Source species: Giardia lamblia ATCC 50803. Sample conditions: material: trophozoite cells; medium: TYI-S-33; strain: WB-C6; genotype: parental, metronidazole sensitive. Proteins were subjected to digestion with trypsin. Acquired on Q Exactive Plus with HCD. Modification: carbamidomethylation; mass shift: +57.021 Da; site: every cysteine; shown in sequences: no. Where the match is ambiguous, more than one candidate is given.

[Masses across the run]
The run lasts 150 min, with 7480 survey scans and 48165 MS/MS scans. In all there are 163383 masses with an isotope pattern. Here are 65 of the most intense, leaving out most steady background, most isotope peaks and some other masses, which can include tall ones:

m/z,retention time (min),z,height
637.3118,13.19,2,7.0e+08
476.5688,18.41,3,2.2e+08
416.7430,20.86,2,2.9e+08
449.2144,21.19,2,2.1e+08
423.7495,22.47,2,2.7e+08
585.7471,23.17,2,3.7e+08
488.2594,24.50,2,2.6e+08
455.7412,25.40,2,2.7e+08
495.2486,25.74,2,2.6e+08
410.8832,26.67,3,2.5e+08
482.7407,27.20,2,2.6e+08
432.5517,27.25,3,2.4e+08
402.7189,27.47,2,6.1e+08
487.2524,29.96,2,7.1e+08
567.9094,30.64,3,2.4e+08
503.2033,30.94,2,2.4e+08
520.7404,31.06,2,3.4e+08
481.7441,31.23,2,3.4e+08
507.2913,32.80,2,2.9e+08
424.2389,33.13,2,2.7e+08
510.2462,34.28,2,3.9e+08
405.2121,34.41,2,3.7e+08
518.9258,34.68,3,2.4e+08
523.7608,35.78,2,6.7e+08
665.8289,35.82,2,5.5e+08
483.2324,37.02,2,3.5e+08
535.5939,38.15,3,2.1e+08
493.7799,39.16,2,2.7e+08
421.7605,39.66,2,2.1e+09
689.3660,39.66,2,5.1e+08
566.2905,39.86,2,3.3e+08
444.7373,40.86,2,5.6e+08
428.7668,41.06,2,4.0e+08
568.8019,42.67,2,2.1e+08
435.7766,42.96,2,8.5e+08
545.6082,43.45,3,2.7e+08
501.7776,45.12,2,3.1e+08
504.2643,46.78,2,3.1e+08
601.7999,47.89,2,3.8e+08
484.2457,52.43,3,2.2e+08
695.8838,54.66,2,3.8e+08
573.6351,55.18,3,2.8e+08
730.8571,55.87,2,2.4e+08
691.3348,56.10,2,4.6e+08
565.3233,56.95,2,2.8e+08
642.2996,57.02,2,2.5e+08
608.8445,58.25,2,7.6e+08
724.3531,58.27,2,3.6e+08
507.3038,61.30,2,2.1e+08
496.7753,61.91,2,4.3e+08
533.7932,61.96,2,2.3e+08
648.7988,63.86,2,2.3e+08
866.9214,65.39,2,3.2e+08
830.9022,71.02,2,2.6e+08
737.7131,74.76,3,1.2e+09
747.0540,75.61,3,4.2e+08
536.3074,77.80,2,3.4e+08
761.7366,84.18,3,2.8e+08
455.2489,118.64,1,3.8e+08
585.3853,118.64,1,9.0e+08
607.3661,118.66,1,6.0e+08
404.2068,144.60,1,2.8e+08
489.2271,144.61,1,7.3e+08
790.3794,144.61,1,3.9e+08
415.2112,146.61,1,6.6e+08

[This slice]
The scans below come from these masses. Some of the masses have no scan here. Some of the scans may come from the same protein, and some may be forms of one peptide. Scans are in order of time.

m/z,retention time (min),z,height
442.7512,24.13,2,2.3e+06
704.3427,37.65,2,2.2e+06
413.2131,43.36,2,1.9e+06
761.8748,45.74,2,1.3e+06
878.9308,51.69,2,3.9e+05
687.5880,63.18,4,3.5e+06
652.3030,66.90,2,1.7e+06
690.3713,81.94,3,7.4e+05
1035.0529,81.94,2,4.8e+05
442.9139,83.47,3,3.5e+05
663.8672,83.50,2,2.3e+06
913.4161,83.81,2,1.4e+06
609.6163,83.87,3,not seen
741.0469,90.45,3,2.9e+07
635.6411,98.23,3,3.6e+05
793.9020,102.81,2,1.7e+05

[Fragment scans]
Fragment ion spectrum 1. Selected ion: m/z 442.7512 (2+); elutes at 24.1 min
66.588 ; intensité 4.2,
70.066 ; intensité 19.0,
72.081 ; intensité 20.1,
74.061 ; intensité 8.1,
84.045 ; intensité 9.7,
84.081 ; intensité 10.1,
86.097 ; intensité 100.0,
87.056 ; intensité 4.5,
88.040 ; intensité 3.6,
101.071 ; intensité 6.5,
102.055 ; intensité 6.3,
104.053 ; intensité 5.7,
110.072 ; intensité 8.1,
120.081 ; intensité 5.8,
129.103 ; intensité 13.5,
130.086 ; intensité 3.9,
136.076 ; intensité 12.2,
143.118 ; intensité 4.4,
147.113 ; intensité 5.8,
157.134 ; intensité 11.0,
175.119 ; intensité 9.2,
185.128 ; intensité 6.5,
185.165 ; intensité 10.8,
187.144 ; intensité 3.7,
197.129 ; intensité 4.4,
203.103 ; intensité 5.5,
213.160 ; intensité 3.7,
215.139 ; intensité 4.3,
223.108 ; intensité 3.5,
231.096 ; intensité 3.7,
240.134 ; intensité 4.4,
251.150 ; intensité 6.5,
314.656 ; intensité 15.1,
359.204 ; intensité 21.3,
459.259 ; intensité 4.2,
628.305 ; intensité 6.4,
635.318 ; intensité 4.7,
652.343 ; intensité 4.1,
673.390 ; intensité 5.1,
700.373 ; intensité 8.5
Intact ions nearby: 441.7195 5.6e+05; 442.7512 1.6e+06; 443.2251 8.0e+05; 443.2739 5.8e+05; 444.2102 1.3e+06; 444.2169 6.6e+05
Candidates: no reliable match

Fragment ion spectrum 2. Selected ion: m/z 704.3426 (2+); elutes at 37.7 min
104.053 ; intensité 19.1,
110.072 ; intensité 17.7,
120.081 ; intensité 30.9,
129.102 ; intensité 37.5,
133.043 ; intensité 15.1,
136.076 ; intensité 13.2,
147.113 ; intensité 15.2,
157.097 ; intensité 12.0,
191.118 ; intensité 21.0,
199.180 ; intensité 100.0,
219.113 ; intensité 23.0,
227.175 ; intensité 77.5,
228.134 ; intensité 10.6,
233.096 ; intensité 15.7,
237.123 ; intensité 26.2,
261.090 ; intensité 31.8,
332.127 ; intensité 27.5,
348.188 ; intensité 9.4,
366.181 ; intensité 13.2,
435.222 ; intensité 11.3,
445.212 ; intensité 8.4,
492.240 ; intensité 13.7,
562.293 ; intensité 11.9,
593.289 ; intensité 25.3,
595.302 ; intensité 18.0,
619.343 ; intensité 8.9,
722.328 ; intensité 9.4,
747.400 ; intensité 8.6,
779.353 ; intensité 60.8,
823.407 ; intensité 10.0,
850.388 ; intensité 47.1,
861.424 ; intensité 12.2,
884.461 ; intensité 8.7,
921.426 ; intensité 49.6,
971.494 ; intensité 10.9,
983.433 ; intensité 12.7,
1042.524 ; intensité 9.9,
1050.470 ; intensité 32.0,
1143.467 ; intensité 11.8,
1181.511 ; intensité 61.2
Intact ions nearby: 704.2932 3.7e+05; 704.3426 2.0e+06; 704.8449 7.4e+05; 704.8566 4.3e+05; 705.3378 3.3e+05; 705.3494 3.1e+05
Candidates:
- LIMEAAGETGSSNK (prob. 99%)
Source protein: Ankyrin repeat protein 1 (GL50803_0024842, A8B3A0)
Explained peaks: immonium M at 104.053, y1-H2O at 129.102, y1 at 147.113, a2 at 199.180, b2 at 227.175, ME-CO internal at 233.096, ME internal at 261.090, MEA internal at 332.127, y3 at 348.188, y4 at 435.222, IMEA internal at 445.212, y5 at 492.240, y6 at 593.289, y7 at 722.328, y8 at 779.353, y9 at 850.388, y10 at 921.426, y11 at 1050.470, y12 at 1181.511

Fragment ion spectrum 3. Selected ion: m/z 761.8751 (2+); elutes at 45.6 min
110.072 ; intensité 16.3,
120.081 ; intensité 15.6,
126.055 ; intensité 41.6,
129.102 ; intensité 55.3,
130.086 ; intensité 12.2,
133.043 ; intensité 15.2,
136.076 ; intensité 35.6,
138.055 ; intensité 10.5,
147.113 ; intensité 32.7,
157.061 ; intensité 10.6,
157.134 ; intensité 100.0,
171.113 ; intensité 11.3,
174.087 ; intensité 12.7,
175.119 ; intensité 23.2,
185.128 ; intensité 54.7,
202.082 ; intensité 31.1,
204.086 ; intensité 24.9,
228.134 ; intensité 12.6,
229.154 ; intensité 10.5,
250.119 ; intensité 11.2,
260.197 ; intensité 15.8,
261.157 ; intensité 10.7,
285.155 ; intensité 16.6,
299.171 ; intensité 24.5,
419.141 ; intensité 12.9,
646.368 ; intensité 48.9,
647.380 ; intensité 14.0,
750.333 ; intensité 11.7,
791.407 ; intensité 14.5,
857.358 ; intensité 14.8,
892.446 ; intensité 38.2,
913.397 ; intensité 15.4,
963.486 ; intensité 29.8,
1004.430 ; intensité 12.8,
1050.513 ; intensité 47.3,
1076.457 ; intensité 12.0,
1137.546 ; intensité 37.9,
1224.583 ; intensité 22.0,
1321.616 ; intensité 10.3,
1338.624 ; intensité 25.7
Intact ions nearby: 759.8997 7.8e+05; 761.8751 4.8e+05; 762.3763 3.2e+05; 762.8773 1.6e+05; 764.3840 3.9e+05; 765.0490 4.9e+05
Candidates:
- AINSSSATCEEIIK (prob. 99%)
Source protein: Ankyrin repeat protein 1 (GL50803_0024842, A8B3A0)
Explained peaks: y1-H2O at 129.102, y1-NH3 at 130.086, immonium C(cam) at 133.043, y1 at 147.113, a2 at 157.134, NS-CO internal at 174.087, b2 at 185.128, NS internal at 202.082, IN internal at 228.134, y2 at 260.197, b3 at 299.171, y7 at 892.446, y8 at 963.486, y9 at 1050.513, y10 at 1137.546, y11 at 1224.583, y12 at 1338.624

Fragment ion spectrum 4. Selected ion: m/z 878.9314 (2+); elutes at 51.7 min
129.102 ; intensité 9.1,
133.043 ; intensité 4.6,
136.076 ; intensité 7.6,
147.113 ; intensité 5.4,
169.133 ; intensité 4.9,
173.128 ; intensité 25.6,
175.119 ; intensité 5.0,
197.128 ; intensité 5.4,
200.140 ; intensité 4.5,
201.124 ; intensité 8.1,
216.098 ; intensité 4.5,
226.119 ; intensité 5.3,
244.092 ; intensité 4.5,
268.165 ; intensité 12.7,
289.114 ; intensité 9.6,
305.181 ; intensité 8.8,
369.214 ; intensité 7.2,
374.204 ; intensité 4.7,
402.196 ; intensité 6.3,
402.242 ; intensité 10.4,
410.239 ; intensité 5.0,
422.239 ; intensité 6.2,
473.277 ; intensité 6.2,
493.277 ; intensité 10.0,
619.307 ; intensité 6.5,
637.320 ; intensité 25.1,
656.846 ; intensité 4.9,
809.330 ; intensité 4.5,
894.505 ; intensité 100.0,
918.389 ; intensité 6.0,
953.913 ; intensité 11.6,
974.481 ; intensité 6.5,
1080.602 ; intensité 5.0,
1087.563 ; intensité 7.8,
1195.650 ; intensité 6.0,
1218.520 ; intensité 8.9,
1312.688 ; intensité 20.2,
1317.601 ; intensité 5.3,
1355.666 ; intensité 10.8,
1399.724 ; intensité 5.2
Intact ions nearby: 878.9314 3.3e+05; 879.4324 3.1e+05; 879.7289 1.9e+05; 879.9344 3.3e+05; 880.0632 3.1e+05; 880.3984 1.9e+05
Candidates:
- SSNICDSVPPVQAPSAK (prob. 99%)
Source protein: Ankyrin repeat protein 1 (GL50803_0024842, A8B3A0)
Explained peaks: y1-H2O at 129.102, immonium C(cam) at 133.043, y1 at 147.113, VP-CO internal at 169.133, VP internal at 197.128, y2-H2O at 200.140, y2-NH3 at 201.124, b3 at 289.114, y3 at 305.181, a4 at 374.204, b4 at 402.196, y4 at 402.242, PPVQ internal at 422.239, y5 at 473.277, PPVQA internal at 493.277, y9 at 894.505, y11 at 1080.602, y12 at 1195.650, y13 at 1355.666

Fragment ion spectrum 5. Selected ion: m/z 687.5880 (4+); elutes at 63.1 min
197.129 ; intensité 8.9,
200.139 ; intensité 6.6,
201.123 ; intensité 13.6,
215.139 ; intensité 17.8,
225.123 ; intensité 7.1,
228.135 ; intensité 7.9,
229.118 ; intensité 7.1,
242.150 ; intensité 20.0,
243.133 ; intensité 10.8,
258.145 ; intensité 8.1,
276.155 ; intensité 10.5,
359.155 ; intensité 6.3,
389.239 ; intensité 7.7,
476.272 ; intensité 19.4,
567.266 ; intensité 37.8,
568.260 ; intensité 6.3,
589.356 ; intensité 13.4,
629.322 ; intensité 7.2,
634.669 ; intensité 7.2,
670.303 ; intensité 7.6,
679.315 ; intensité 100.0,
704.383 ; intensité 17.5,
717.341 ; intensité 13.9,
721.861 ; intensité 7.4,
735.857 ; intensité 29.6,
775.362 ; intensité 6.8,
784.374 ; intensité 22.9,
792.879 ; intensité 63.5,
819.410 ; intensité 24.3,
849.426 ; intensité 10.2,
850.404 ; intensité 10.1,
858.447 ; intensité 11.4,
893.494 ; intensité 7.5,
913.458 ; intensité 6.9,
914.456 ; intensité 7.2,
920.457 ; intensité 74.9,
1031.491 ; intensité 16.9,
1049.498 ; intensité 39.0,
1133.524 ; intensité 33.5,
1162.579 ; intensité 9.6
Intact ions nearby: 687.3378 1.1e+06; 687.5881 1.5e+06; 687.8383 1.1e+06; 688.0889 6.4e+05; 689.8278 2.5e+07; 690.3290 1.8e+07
Candidates:
- KDDTEKPVGGTGGDLNLETDDLSIEK as its M+1 isotope (prob. 99%)
Source protein: Ankyrin repeat protein 1 (GL50803_0024842, A8B3A0)
Explained peaks: PV internal at 197.129, LN-CO internal at 200.139, LS internal at 201.123, LE-CO internal at 215.139, LE-H2O internal at 225.123, LN internal at 228.135, DL internal at 229.118, LE internal at 243.133, y2-H2O at 258.145, y2 at 276.155, b3 at 359.155, y3 at 389.239, y4 at 476.272, y5 at 589.356, b14-H2O^2+ at 670.303, b14^2+ at 679.315, y6 at 704.383, b6 at 717.341, b15^2+ at 735.857, b16^2+ at 792.879, y7 at 819.410, b17^2+ at 849.426, b8 at 913.458, b8 iso1 at 914.456, y8 at 920.457, y9-H2O at 1031.491, y9 at 1049.498, y10 at 1162.579

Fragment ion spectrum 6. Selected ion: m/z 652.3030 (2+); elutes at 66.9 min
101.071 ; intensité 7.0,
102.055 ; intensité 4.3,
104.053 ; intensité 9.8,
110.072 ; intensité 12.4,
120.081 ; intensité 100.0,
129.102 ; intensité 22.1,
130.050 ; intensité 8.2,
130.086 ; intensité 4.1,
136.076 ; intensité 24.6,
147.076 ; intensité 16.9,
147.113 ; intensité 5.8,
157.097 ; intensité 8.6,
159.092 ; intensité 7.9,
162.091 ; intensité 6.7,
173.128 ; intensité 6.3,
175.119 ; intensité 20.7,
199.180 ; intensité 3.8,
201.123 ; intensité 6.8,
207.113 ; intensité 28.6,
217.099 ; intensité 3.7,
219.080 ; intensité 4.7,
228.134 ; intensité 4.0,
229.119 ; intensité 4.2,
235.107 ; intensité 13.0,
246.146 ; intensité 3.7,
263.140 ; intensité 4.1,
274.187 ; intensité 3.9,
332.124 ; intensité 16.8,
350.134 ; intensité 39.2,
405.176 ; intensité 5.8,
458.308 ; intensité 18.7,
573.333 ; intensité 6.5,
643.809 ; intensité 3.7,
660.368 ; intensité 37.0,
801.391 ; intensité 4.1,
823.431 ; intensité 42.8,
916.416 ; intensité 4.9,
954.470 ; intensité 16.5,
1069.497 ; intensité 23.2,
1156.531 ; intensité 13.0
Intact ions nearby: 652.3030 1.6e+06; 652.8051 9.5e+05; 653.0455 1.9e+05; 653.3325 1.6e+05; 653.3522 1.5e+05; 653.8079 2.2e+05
Candidates:
- FSDMYSDALVR (prob. 99%)
Source protein: Ankyrin repeat protein 1 (GL50803_0024842, A8B3A0)
Explained peaks: immonium M at 104.053, immonium F at 120.081, immonium Y at 136.076, y1 at 175.119, a2 at 207.113, b2-H2O at 217.099, b2 at 235.107, y2 at 274.187, b3-H2O at 332.124, b3 at 350.134, y4 at 458.308, y5 at 573.333, y6 at 660.368, y7 at 823.431, y8 at 954.470, y9 at 1069.497, y10 at 1156.531

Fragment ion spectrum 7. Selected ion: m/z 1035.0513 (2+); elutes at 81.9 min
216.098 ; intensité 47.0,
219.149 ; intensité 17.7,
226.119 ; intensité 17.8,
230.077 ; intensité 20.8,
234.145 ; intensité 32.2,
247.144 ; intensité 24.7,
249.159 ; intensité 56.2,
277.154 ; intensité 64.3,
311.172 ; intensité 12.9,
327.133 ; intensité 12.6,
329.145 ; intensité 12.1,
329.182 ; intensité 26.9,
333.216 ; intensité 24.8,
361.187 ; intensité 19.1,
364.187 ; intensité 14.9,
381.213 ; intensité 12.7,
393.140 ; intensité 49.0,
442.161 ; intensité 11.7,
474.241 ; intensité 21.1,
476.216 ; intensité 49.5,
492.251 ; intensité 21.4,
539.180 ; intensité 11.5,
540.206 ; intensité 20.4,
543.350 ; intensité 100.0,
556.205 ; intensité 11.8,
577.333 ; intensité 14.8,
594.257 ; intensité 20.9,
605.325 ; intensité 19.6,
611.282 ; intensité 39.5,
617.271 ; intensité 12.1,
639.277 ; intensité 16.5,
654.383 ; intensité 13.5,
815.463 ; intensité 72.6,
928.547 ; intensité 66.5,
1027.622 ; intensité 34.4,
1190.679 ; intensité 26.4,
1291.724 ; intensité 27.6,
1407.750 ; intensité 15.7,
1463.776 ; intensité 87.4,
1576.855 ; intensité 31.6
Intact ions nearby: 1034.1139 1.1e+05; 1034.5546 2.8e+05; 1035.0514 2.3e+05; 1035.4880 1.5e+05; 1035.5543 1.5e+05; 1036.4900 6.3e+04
Candidates:
- YLSQIGDTYVLGSQPIVSK as its M+1 isotope (prob. 99%)
Source protein: Ankyrin repeat protein 1 (GL50803_0024842, A8B3A0)
Explained peaks: SQ internal at 216.098, QP internal at 226.119, y2 at 234.145, a2 at 249.159, b2 at 277.154, LSQ-H2O internal at 311.172, LSQ internal at 329.182, y3 at 333.216, b3 at 364.187, b4 at 492.251, y5 at 543.350, a5 at 577.333, b5 at 605.325, y6-NH3 at 654.383, y8 at 815.463, y9 at 928.547, y10 at 1027.622, y11 at 1190.679, y12 at 1291.724, y14 at 1463.776, y15 at 1576.855

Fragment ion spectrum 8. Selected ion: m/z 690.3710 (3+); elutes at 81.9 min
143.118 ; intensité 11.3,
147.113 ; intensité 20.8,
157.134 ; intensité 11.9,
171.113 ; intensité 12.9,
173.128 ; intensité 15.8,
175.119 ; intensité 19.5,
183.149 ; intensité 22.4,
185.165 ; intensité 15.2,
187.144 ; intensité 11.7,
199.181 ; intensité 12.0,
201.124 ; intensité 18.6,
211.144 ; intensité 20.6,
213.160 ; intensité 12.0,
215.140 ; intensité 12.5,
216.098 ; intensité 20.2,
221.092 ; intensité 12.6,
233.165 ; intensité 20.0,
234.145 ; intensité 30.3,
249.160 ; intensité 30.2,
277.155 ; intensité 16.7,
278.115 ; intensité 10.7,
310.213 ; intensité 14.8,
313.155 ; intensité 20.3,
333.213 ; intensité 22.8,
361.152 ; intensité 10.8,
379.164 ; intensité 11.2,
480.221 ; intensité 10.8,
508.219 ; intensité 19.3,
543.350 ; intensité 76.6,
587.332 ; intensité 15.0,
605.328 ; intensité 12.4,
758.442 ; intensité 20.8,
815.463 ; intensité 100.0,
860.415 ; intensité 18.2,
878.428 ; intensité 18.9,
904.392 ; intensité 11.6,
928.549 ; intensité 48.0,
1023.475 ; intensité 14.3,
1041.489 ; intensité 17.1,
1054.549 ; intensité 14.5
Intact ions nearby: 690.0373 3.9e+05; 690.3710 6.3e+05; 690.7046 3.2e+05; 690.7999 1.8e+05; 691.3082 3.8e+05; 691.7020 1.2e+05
Candidates:
- YLSQIGDTYVLGSQPIVSK as its M+1 isotope (prob. 99%)
Source protein: Ankyrin repeat protein 1 (GL50803_0024842, A8B3A0)
Explained peaks: IG-CO internal at 143.118, y1 at 147.113, IG internal at 171.113, LS-CO internal at 173.128, PI-CO internal at 183.149, VL-CO internal at 185.165, LS internal at 201.124, PI internal at 211.144, VL internal at 213.160, y4-NH3^2+ at 215.140, SQ internal at 216.098, y2 at 234.145, a2 at 249.160, b2 at 277.155, PIV internal at 310.213, y3 at 333.213, y5 at 543.350, y11-NH3^2+ at 587.332, b5 at 605.328, y7 at 758.442, y8 at 815.463, b8-H2O at 860.415, b8 at 878.428, y9 at 928.549, b9-H2O at 1023.475, b9 at 1041.489

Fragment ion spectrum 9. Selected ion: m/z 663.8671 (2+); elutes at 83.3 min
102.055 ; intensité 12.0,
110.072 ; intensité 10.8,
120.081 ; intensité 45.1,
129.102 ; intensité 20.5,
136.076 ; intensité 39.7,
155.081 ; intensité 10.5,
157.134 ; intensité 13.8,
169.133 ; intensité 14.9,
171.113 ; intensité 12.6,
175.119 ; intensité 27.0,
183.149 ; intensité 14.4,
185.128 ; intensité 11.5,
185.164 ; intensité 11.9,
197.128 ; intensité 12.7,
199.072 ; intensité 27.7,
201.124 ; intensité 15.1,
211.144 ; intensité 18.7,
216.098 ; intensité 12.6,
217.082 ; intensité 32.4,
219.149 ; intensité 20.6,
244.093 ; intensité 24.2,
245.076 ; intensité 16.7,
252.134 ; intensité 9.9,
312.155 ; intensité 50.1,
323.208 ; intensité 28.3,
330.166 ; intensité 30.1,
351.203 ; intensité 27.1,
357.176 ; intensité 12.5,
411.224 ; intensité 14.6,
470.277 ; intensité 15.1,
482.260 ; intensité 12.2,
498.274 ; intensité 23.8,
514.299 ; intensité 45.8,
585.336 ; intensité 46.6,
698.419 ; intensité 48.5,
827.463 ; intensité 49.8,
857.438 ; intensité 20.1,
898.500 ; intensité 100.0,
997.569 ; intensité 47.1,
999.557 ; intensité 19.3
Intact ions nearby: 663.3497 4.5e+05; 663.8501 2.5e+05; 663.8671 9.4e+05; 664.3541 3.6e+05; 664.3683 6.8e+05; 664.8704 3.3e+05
Candidates:
- ESIVAELAPLER (prob. 99%)
Source protein: Ankyrin repeat protein 1 (GL50803_0024842, A8B3A0)
Explained peaks: a1 at 102.055, LA-CO internal at 157.134, VA internal at 171.113, y1 at 175.119, PL-CO internal at 183.149, LA internal at 185.128, b2-H2O at 199.072, SI internal at 201.124, PL internal at 211.144, b2 at 217.082, b3-H2O at 312.155, b3 at 330.166, b4-H2O at 411.224, b5-H2O at 482.260, y4 at 514.299, y5 at 585.336, y6 at 698.419, y7 at 827.463, y8 at 898.500, y9 at 997.569

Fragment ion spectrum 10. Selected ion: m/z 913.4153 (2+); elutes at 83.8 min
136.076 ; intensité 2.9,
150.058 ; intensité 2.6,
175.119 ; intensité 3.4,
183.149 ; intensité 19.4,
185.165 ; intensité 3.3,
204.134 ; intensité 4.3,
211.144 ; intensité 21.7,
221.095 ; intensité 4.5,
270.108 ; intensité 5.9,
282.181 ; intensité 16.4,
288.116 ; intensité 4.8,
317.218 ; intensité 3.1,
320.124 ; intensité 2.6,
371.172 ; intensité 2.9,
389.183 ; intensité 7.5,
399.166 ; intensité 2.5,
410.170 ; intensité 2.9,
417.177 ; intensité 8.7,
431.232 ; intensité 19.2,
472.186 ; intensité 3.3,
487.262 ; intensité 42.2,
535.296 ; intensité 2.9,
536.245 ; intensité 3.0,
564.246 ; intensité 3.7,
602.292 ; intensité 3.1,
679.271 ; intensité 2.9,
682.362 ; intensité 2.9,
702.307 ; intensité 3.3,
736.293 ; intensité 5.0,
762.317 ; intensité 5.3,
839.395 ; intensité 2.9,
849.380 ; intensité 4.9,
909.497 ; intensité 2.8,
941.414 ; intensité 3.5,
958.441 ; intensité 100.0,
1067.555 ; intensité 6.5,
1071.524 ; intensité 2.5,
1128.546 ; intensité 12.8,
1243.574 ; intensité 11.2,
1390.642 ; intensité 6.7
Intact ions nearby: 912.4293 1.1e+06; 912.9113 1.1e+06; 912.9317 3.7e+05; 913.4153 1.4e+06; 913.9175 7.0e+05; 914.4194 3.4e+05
Candidates:
- EGTFFDGIPVCDPTNR as its M+1 isotope (prob. 99%)
Source protein: Ankyrin repeat protein 1 (GL50803_0024842, A8B3A0)
Explained peaks: y1 at 175.119, IP-CO internal at 183.149, IP internal at 211.144, b3-H2O at 270.108, b3 at 288.116, FDG internal at 320.124, FFD internal at 410.170, b4-H2O at 417.177, PVCD internal at 472.186, y4 at 487.262, b5-H2O at 564.246, y5 at 602.292, b6-H2O at 679.271, b7-H2O at 736.293, y6 at 762.317, y15-H2O^2+ at 839.395, b8-H2O at 849.380, y8-NH3 at 941.414, y8 at 958.441, y9 at 1071.524, y10 at 1128.546, y11 at 1243.574, y12 at 1390.642

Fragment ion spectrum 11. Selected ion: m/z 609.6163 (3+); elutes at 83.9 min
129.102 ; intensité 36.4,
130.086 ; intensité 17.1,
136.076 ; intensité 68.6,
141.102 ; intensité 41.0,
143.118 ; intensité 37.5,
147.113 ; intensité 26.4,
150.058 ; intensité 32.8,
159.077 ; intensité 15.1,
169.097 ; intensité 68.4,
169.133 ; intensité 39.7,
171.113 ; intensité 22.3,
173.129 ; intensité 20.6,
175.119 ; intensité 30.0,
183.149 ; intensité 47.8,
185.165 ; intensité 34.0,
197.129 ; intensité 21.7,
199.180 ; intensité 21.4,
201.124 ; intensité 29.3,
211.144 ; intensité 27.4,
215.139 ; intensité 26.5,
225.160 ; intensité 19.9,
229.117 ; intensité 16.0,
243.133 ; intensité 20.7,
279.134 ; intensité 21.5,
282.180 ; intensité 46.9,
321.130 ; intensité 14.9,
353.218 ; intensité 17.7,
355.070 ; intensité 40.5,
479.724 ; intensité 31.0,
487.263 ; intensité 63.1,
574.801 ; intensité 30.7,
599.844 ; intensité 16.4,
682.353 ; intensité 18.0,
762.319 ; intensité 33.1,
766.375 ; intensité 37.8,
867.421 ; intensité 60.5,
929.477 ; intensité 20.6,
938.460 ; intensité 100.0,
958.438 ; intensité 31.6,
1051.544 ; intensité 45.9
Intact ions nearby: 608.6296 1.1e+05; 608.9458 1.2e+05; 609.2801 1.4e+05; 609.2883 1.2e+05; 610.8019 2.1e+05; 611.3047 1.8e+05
Candidates:
- EGTFFDGIPVCDPTNR as its M+2 isotope (prob. 70%)
- something unlisted (prob. 30%)
Source protein: Ankyrin repeat protein 1 (GL50803_0024842, A8B3A0), if the peptide is right
Explained peaks: a2 at 159.077, y1 at 175.119, y8^2+ at 479.724, y4 at 487.263, y6 at 762.319, y8 at 958.438

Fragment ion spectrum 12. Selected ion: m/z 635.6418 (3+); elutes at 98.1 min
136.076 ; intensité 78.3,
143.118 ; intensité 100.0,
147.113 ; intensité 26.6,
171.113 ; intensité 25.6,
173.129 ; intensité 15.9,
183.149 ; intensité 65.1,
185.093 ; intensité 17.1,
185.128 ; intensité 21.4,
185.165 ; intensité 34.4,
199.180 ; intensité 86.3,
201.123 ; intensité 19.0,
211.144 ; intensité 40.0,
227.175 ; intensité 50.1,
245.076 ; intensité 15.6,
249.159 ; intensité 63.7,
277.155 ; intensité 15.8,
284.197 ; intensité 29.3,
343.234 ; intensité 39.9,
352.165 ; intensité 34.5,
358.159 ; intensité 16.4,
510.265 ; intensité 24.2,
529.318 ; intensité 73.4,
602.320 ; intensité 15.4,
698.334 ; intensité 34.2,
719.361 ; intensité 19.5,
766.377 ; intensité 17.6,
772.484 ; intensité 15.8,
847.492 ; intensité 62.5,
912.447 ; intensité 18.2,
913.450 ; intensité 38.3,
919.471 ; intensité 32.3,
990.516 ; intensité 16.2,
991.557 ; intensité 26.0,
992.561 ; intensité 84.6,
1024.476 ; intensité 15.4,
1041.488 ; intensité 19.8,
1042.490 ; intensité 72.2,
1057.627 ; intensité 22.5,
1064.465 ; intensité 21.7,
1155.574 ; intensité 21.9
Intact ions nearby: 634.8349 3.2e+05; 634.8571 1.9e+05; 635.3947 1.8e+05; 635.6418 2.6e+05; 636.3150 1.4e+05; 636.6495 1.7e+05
Candidates:
- GIEDILAQYEDFPEHK as its M+1 isotope (prob. 55%)
- something unlisted (prob. 45%)
Source protein: Ankyrin repeat protein 1 (GL50803_0024842, A8B3A0), if the peptide is right
Explained peaks: immonium Y at 136.076, a2 at 143.118, y1 at 147.113, b2 at 171.113, y4 at 510.265, y8 at 1064.465

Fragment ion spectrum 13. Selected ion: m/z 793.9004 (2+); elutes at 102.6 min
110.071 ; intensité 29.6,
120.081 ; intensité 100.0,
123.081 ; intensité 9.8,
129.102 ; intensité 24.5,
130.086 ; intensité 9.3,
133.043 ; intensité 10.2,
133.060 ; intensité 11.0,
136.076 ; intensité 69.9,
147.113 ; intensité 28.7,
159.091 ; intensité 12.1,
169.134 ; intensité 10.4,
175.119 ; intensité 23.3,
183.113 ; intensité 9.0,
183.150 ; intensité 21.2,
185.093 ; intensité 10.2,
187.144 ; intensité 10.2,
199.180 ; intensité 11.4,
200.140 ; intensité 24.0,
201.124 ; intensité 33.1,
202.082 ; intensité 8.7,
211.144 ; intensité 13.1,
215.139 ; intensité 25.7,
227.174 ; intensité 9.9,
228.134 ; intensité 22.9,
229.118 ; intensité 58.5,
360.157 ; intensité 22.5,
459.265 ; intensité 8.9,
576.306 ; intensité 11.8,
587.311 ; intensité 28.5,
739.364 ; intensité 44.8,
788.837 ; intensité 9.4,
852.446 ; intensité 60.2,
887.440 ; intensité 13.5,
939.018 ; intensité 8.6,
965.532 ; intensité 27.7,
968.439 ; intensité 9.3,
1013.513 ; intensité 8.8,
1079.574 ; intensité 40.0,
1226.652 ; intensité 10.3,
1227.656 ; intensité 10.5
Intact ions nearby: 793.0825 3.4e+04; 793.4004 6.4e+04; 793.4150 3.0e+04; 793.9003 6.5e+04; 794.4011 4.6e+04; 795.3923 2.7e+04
Candidates:
- IDMFNLLYNESVK as its M+1 isotope (prob. 99%)
Source protein: Ankyrin repeat protein 1 (GL50803_0024842, A8B3A0)
Explained peaks: immonium F at 120.081, y1-H2O at 129.102, y1-NH3 at 130.086, immonium Y at 136.076, y1 at 147.113, LL-CO internal at 199.180, NL-CO internal at 200.140, a2 at 201.124, LL internal at 227.174, NL internal at 228.134, b2 at 229.118, b3 at 360.157, y6 at 739.364, y7 at 852.446, y8 at 965.532, y9 at 1079.574, y10 at 1226.652, y10 iso1 at 1227.656

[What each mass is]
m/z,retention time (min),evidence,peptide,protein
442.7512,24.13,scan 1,not assigned,-
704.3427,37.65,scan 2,LIMEAAGETGSSNK,Ankyrin repeat protein 1 (A8B3A0)
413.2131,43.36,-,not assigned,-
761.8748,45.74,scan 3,AINSSSATCEEIIK,Ankyrin repeat protein 1 (A8B3A0)
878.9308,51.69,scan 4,SSNICDSVPPVQAPSAK,Ankyrin repeat protein 1 (A8B3A0)
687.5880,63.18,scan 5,KDDTEKPVGGTGGDLNLETDDLSIEK as its M+1 isotope,Ankyrin repeat protein 1 (A8B3A0)
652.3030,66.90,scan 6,FSDMYSDALVR,Ankyrin repeat protein 1 (A8B3A0)
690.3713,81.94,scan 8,YLSQIGDTYVLGSQPIVSK as its M+1 isotope,Ankyrin repeat protein 1 (A8B3A0)
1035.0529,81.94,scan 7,YLSQIGDTYVLGSQPIVSK as its M+1 isotope,Ankyrin repeat protein 1 (A8B3A0)
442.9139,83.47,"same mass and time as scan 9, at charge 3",ESIVAELAPLER,Ankyrin repeat protein 1 (A8B3A0)
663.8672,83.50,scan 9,ESIVAELAPLER,Ankyrin repeat protein 1 (A8B3A0)
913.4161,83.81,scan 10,EGTFFDGIPVCDPTNR as its M+1 isotope,Ankyrin repeat protein 1 (A8B3A0)
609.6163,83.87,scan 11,EGTFFDGIPVCDPTNR as its M+2 isotope (uncertain),"Ankyrin repeat protein 1 (A8B3A0), if the peptide is right"
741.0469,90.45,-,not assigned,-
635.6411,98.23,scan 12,GIEDILAQYEDFPEHK as its M+1 isotope (uncertain),"Ankyrin repeat protein 1 (A8B3A0), if the peptide is right"
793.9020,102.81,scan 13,IDMFNLLYNESVK as its M+1 isotope,Ankyrin repeat protein 1 (A8B3A0)

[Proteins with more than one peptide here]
- Scans 2, 3, 4, 5, 6, 7, 8, 9, 10 and 13: 9 peptides of Ankyrin repeat protein 1 (GL50803_0024842, A8B3A0). These scans cover residues 1155-1168, 1352-1363, 1380-1424, 1596-1608, 1701-1714, 1790-1800 and 1809-1841 of its 1851 residues. Scans 11 and 12 may belong here too.